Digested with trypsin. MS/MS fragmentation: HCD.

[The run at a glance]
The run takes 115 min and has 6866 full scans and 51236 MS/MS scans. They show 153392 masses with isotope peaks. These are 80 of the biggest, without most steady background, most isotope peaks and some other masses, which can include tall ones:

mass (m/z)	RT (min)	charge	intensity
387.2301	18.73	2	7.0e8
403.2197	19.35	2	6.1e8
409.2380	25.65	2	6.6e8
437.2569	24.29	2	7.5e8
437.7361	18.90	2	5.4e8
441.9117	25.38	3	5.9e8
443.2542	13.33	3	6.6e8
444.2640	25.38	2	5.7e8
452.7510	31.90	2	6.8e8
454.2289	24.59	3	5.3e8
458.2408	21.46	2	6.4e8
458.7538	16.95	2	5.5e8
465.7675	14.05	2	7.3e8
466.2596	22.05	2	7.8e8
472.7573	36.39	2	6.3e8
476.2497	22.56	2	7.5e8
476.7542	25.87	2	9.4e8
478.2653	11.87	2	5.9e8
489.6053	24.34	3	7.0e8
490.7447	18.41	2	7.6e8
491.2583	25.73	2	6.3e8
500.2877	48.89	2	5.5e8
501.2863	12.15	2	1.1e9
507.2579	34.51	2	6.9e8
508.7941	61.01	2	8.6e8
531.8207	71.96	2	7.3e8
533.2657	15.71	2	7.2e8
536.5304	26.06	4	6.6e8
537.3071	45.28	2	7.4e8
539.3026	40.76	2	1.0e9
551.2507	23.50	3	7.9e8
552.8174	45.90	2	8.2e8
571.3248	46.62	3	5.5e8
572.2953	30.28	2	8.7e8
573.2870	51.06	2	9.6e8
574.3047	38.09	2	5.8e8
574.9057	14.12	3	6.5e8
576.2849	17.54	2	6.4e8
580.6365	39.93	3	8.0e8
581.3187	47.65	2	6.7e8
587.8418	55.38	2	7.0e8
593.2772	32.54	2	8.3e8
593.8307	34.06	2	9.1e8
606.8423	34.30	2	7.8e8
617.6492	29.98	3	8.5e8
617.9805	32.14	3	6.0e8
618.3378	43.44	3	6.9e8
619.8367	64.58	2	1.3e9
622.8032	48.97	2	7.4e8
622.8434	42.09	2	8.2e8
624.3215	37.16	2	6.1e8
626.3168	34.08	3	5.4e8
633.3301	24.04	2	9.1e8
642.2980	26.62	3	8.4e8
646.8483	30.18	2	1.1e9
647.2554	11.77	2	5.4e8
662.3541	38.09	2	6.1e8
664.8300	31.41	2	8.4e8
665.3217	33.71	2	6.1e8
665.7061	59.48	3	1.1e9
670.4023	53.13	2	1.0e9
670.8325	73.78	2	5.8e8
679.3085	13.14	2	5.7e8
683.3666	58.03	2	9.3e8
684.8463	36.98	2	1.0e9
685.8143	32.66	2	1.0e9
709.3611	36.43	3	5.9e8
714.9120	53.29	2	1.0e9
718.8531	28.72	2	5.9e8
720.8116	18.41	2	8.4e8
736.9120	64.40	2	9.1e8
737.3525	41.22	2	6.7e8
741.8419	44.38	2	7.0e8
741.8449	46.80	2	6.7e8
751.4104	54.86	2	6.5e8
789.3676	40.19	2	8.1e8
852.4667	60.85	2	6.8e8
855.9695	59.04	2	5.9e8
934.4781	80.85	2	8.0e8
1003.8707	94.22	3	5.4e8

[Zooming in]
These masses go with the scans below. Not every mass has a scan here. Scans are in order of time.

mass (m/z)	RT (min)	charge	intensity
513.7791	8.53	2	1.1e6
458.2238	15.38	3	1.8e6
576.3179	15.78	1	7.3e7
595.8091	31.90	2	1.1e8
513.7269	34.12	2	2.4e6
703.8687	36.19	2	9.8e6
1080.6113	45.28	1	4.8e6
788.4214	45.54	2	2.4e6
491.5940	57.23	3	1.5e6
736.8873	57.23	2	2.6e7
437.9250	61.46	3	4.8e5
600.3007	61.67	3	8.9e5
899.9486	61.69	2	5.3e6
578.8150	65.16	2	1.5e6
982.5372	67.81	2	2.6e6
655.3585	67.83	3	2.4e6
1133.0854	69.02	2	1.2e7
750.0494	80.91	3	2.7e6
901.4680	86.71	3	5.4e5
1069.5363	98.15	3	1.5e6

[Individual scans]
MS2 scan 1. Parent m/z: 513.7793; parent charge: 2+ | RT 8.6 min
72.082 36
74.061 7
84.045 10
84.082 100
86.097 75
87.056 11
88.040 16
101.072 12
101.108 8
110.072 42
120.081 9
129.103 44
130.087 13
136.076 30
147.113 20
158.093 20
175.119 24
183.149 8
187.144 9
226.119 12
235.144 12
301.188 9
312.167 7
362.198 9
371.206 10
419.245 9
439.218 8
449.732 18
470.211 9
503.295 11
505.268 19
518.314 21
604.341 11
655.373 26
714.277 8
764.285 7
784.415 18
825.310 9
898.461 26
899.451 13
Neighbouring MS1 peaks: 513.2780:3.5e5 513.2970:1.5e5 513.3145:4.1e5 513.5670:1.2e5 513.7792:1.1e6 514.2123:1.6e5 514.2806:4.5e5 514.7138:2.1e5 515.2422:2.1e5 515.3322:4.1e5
Annotated peaks: imm(V) 72.082, imm(E-H2O) 84.045, imm(K-NH3) 84.082, imm(L/I) 86.097, imm(N) 87.056, a1 101.108, imm(H) 110.072, y1-NH3 158.093, y1 175.119, b2-NH3 226.119, y3 419.245, y7 2+ 449.732, parent-NH3 2+ 505.268, y4 518.314, y5 655.373, y6 784.415, y7 898.461
Candidate sequences:
1. KNEHVMIR, probability 0.99

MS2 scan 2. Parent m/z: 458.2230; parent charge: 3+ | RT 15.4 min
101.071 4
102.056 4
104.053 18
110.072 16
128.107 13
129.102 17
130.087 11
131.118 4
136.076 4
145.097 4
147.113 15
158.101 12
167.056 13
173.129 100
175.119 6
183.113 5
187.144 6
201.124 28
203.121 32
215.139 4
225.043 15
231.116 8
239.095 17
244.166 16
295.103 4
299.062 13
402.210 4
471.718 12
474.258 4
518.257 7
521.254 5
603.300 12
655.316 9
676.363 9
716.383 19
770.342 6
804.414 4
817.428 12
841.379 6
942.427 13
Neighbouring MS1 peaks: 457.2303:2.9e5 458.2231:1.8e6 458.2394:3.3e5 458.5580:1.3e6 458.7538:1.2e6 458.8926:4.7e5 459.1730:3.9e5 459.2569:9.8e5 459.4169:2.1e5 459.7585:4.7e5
Annotated peaks: imm(E) 102.056, imm(M) 104.053, imm(H) 110.072, y1-H2O 129.102, y1-NH3 130.087, y1 147.113, a2 173.129, b2-H2O 183.113, b2 201.124, internal MV-CO 203.121, internal MV 231.116, y9 2+ 471.718, y5 518.257, y10 2+ 521.254, y6 655.316, y7 770.342, y8 841.379, y9 942.427
Candidate sequences:
1. SLMVTADHGNAEK, probability 0.99

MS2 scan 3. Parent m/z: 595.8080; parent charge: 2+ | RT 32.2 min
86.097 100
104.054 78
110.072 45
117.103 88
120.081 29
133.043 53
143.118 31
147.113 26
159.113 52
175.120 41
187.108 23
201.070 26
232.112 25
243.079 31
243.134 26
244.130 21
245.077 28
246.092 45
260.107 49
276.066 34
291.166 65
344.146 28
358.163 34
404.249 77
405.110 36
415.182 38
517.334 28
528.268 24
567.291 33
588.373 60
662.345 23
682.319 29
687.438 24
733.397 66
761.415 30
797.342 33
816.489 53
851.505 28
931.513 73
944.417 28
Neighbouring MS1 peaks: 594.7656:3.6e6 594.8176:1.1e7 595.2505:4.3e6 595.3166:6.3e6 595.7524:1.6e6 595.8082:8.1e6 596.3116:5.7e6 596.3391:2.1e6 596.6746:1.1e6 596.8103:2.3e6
Annotated peaks: nothing assigned
Candidate sequences: none found

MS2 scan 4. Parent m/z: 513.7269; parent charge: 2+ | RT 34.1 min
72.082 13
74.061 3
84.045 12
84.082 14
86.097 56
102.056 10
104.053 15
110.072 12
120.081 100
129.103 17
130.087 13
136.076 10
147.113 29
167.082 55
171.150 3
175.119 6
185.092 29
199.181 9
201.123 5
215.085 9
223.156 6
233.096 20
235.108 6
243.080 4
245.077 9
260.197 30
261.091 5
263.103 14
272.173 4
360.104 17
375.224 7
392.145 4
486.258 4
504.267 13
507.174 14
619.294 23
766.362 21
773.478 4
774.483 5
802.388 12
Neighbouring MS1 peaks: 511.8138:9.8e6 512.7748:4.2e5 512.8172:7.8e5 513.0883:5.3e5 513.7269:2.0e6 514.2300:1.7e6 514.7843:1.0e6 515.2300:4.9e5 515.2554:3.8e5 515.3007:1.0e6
Annotated peaks: imm(E-H2O) 84.045, imm(K-NH3) 84.082, imm(L/I) 86.097, a1 102.056, imm(M) 104.053, imm(F) 120.081, y1-H2O 129.103, y1-NH3 130.087, y1 147.113, a2 233.096, internal FD-CO 235.108, b2-H2O 243.080, internal DE 245.077, y2 260.197, b2 261.091, internal FD 263.103, internal DED 360.104, y3 375.224, internal FDE 392.145, y4-H2O 486.258, y4 504.267, internal FDED 507.174, y5 619.294, y6 766.362
Candidate sequences:
1. EMFDEDIK, probability 0.99

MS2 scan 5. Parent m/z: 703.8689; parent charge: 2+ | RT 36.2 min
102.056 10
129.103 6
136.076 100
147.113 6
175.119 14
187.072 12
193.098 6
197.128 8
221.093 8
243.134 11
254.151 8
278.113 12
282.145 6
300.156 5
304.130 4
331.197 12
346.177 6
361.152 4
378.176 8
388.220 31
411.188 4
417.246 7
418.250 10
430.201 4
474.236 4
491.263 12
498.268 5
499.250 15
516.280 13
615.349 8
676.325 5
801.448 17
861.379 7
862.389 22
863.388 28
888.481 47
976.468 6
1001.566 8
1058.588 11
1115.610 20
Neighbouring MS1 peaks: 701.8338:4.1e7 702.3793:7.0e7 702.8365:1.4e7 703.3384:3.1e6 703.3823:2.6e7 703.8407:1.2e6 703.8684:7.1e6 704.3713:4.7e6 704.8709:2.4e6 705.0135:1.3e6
Annotated peaks: y1-H2O 129.103, imm(Y) 136.076, y1 147.113, internal GY-CO 193.098, internal GY 221.093, internal GYG 278.113, y3 331.197, y4 388.220, y5-H2O 498.268, y5-NH3 499.250, y5 516.280, y6 615.349, y8 801.448, y9 888.481, y10 1001.566, y11 1058.588, y12 1115.610
Candidate sequences:
1. AGYGGLSVSVQGPSK, probability 0.99

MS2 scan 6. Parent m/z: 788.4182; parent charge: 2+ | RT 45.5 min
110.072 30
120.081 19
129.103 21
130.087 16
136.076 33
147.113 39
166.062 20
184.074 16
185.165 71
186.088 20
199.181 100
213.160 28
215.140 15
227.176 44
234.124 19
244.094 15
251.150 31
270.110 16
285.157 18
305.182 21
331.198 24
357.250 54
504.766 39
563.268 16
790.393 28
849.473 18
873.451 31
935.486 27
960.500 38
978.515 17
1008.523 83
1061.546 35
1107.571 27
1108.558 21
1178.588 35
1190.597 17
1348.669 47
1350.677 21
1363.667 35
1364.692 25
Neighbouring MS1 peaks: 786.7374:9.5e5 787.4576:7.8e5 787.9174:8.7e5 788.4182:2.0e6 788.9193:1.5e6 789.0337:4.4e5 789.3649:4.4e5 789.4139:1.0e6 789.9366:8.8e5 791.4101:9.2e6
Annotated peaks: y1-H2O 129.103, y1-NH3 130.087, imm(Y) 136.076, y1 147.113, a2 185.165, b2 213.160, internal VGQ 285.157, y3 357.250, y7 849.473, y8-H2O 960.500, y8 978.515, y10 1178.588, y12 1363.667
Candidate sequences:
1. LVGQAEESYLEPIK, probability 0.98
Likely interfering peptide: ILGTETGINLEETGK (2+, m/z 787.92): b2 227.176, y3 305.182, y5 563.268, y7 790.393, y10 1061.546, y11 1190.597, y13 1348.669

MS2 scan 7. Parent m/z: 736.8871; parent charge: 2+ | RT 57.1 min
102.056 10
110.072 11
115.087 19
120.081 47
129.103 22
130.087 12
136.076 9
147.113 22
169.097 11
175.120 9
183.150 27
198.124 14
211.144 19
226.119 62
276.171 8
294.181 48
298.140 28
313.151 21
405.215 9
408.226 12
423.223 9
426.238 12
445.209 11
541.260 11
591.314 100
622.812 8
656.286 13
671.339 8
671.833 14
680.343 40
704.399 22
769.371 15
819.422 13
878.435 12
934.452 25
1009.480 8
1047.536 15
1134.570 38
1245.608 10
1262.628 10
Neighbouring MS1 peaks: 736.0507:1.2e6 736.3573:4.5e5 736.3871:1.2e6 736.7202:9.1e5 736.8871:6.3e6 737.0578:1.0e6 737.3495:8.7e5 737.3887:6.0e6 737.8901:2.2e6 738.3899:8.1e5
Annotated peaks: imm(E) 102.056, imm(F) 120.081, y1-H2O 129.103, y1-NH3 130.087, y1 147.113, internal PA 169.097, a2 183.150, internal PQ-CO 198.124, b2 211.144, internal PQ 226.119, y2-H2O 276.171, y2 294.181, internal PAE 298.140, internal PQS 313.151, y3-H2O 405.215, b4-H2O 408.226, y3 423.223, b4 426.238, internal PAEF 445.209, internal PQSLD 541.260, y5 591.314, y11-H2O 2+ 622.812, internal PQSLDD 656.286, y12-H2O 2+ 671.339, y12-NH3 2+ 671.833, y12 2+ 680.343, y6 704.399, b7 769.371, y7 819.422, y8 934.452, y9 1047.536, y10 1134.570, y11-NH3 1245.608, y11 1262.628
Candidate sequences:
1. LPQSLDDIPAEFK, probability 0.99

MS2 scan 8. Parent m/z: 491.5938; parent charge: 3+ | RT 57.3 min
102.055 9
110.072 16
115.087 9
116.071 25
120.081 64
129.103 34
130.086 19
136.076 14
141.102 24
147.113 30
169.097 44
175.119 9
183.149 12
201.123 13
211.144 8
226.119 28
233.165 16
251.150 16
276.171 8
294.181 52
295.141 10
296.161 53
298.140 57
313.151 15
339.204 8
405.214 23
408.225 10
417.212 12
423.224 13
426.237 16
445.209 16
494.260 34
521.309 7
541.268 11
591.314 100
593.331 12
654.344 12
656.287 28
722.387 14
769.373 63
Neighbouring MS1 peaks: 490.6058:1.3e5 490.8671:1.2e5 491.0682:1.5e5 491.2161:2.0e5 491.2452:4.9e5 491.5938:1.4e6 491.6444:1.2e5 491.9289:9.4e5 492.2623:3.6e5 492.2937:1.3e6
Same neutral mass as scan 7, at another charge and at about the same time. The peaks in common include that scan's b2, b4, b7, y1, y2, y3 and y5.
Annotated peaks: imm(E) 102.055, imm(F) 120.081, y1-H2O 129.103, y1-NH3 130.086, internal PA-CO 141.102, y1 147.113, internal PA 169.097, a2 183.149, internal SL 201.123, b2 211.144, internal PQ 226.119, y2-H2O 276.171, y2 294.181, internal PQS-H2O 295.141, y5 2+ 296.161, internal PAE 298.140, internal PQS 313.151, b3 339.204, y3-H2O 405.214, b4-H2O 408.225, y3 423.224, b4 426.237, internal PAEF 445.209, y4 494.260, b5-H2O 521.309, y5 591.314, b6 654.344, internal PQSLDD 656.287, b7 769.373
Candidate sequences:
1. LPQSLDDIPAEFK, probability 0.99

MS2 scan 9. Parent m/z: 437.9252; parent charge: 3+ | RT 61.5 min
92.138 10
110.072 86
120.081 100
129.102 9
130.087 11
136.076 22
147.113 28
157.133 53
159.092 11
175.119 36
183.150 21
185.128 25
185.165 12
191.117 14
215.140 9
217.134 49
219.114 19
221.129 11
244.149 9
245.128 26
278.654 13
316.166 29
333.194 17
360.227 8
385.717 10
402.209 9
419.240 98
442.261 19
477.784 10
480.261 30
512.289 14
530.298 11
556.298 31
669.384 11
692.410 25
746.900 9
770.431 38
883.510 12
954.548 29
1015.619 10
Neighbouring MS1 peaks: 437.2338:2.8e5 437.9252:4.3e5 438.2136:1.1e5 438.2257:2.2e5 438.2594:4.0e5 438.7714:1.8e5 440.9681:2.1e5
Annotated peaks: imm(H) 110.072, imm(F) 120.081, internal AI-CO 157.133, y1 175.119, a2 183.150, internal AI 185.128, internal FA-CO 191.117, internal IT 215.140, internal PF-CO 217.134, internal FA 219.114, internal PF 245.128, y4 2+ 278.654, internal PFA 316.166, y6 2+ 385.717, y3-NH3 402.209, y3 419.240, y7 2+ 442.261, y8 2+ 477.784, internal PFAIT 530.298, y4 556.298, y5 669.384, y6 770.431, y7 883.510, y8 954.548
Candidate sequences:
1. LPFAITLHPFR, probability 0.99

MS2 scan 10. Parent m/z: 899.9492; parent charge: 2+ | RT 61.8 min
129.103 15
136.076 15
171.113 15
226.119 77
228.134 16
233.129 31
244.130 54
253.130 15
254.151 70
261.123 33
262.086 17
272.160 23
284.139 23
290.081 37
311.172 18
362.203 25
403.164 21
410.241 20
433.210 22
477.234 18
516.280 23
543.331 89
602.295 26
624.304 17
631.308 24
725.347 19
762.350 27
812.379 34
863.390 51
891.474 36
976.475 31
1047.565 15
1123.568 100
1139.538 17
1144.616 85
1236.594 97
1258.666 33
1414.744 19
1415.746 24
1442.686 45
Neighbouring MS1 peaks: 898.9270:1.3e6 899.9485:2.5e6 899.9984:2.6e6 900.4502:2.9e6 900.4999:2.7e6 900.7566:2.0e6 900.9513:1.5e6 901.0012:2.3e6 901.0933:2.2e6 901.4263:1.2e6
Annotated peaks: y1-H2O 129.103, b3-H2O 226.119, b3 244.130, y4 362.203, internal IGFD 433.210, y5 477.234, y6 624.304, y7 725.347, y8 812.379, y11 1123.568, y14 1442.686
Candidate sequences:
1. GSVIGFDPTLSTFDAGSK, probability 0.90
Likely interfering peptide: C[Carbamidomethyl]ELSSTTQTDINLPYITMDQSGPK (3+, m/z 900.42): b2 290.081, b3 403.164, y5 516.280, y6 631.308, y7 762.350, y8 863.390, y9 976.475, y10 1139.538, y11 1236.594

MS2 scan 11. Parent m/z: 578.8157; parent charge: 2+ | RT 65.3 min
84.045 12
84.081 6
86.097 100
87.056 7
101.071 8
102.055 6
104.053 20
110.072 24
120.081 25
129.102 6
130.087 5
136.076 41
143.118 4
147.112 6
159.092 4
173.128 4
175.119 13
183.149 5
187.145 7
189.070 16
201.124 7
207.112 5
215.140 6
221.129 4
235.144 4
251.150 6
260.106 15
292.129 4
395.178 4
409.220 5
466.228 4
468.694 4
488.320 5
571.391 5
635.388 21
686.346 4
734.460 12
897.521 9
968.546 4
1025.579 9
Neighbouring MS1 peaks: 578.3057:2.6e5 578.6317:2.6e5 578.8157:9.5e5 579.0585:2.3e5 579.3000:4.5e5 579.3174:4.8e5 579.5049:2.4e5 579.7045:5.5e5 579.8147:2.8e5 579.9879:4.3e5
Annotated peaks: imm(L/I) 86.097, imm(M) 104.053, imm(F) 120.081, imm(Y) 136.076, internal SL-CO 173.128, y1 175.119, b2 189.070, internal SL 201.124, b3 260.106, internal GAY 292.129, y4 488.320, y5 635.388, y6 734.460, y7 897.521, y9 1025.579
Candidate sequences:
1. MGAYVFSLLR, probability 0.99

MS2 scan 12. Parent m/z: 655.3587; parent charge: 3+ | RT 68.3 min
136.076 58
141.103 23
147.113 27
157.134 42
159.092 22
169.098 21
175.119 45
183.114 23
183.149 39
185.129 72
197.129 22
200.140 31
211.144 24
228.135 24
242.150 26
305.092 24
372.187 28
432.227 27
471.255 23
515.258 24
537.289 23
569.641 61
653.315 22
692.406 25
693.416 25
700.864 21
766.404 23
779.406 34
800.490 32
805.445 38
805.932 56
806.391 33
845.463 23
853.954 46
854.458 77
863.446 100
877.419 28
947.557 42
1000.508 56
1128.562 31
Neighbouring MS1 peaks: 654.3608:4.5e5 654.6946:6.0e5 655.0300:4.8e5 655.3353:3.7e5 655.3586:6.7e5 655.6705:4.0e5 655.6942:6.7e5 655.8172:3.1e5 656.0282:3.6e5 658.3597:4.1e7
Annotated peaks: y1 147.113, b4 372.187, b5 471.255, y7 800.490, y8 947.557
Candidate sequences:
1. ATQAVMTNSLFLDNVVLK, probability 0.90

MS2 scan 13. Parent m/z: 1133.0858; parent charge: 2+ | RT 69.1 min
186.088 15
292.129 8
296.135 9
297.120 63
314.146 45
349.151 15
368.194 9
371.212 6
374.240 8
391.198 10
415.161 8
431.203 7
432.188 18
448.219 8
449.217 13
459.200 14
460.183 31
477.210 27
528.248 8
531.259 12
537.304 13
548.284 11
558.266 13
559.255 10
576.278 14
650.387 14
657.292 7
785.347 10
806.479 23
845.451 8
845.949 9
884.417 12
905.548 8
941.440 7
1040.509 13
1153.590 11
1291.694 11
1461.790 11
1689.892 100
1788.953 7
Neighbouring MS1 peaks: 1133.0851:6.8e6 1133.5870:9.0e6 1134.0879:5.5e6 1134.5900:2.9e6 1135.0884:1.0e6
Annotated peaks: b2 186.088, internal QY 292.129, b3-H2O 296.135, b3-NH3 297.120, b3 314.146, internal GQY 349.151, y4 374.240, internal QYV 391.198, internal GQYV 448.219, a4 449.217, b4-H2O 459.200, b4-NH3 460.183, b4 477.210, internal PMGIE 528.248, y5 537.304, a5 548.284, b5-H2O 558.266, b5-NH3 559.255, b5 576.278, y6 650.387, internal PMGIEE 657.292, y8 806.479, y16 2+ 845.451, y16 2+ isotope 845.949, y9 905.548, y12 1291.694, y14 1461.790, y16 1689.892, y17 1788.953
Candidate sequences:
1. QGQYVPMGIEEQVGVIYAGVK, probability 0.99

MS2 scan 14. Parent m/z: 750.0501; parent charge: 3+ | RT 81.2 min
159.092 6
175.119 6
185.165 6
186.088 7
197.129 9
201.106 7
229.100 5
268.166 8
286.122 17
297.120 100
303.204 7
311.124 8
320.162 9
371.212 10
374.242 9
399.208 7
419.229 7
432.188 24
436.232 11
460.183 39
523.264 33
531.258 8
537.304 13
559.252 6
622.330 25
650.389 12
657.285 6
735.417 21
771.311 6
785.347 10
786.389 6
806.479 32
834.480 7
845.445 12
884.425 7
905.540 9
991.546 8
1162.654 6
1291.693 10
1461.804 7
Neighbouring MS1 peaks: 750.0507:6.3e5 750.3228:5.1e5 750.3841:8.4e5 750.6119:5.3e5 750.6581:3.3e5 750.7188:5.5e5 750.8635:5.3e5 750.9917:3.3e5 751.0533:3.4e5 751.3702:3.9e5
Against scan 13, the neutral mass is about 17.03 Da lighter. Recurring here: scan 13's y4, y5, y6, y8, y9, y12, y14 and y16 2+. Shifted by that mass: scan 13's b3 to 297.120, b4 to 460.183, b5 to 559.252.
Annotated peaks: internal GQ 186.088, internal VP 197.129, internal PM-CO 201.106, internal PM 229.100, internal PMG 286.122, b3 297.120, y3 303.204, y4 374.242, internal PMGI 399.208, a4 432.188, b4 460.183, a5 531.258, y5 537.304, b5 559.252, y6 650.389, y8 806.479, y16 2+ 845.445, y9 905.540, y11 1162.654, y12 1291.693, y14 1461.804
Candidate sequences:
1. [Gln->pyro-Glu]-QGQYVPMGIEEQVGVIYAGVK, probability 0.99

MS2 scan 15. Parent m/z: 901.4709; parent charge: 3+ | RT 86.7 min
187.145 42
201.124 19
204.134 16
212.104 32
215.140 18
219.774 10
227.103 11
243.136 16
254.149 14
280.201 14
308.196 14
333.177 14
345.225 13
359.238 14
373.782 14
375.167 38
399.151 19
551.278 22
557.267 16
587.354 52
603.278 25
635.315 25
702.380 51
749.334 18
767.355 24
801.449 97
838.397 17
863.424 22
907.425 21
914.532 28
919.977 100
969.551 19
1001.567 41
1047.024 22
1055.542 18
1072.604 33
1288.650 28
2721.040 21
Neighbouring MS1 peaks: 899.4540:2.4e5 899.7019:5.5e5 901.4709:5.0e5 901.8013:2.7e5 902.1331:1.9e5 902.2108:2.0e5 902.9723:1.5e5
Annotated peaks: a2 201.124, internal PN 212.104, internal IE-CO 215.140, internal IE 243.136, internal PPI 308.196, y3 345.225, internal PNY 375.167, y5 587.354, b5 603.278, y6 702.380, y7 801.449, b7 863.424, y8 914.532, y17 2+ 919.977, y9 1001.567, y10 1072.604
Candidate sequences:
1. DLPNYLFPPINESEASIVDIEAVR at M+1, probability 0.90

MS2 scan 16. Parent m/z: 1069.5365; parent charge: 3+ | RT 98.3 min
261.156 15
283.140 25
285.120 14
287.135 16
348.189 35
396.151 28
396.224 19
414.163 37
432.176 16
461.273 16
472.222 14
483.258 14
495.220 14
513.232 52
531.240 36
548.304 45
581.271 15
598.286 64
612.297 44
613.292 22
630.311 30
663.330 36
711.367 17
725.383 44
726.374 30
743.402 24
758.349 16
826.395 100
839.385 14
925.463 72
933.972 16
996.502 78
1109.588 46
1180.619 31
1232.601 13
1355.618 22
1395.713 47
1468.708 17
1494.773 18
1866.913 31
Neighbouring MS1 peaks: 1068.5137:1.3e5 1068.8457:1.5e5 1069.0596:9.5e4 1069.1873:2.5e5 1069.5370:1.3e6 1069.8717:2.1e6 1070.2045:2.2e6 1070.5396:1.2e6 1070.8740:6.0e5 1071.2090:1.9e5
Annotated peaks: y2 261.156, internal PAN 283.140, internal SQA 287.135, y3 348.189, internal LPAN 396.224, b4-H2O 414.163, b4 432.176, y4 461.273, internal PGSMV 472.222, internal PANLS 483.258, b5-H2O 513.232, b5 531.240, y5 548.304, internal PANLSD 598.286, b6-H2O 612.297, b6-NH3 613.292, b6 630.311, y6 663.330, b7-H2O 725.383, b7-NH3 726.374, b7 743.402, y7 826.395, y8 925.463, y18 2+ 933.972, y9 996.502, y10 1109.588, y11 1180.619, y24 2+ 1232.601, y13 1395.713, y18 1866.913
Candidate sequences:
1. ESNTVVLPANLSDPGSMVSQALAVYDSLSNK, probability 0.99

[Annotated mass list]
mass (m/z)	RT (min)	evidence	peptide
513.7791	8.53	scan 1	KNEHVMIR
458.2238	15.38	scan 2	SLMVTADHGNAEK
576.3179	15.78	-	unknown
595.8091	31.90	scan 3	unknown
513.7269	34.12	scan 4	EMFDEDIK
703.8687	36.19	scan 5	AGYGGLSVSVQGPSK
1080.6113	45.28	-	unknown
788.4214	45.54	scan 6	LVGQAEESYLEPIK
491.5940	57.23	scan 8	LPQSLDDIPAEFK
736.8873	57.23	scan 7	LPQSLDDIPAEFK
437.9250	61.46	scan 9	LPFAITLHPFR
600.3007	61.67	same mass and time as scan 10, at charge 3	GSVIGFDPTLSTFDAGSK
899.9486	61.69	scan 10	GSVIGFDPTLSTFDAGSK
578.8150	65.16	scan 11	MGAYVFSLLR
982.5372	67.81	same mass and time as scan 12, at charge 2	ATQAVMTNSLFLDNVVLK
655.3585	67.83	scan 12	ATQAVMTNSLFLDNVVLK
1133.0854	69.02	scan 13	QGQYVPMGIEEQVGVIYAGVK
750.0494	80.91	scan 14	[Gln->pyro-Glu]-QGQYVPMGIEEQVGVIYAGVK
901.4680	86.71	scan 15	DLPNYLFPPINESEASIVDIEAVR at M+1
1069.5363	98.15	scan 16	ESNTVVLPANLSDPGSMVSQALAVYDSLSNK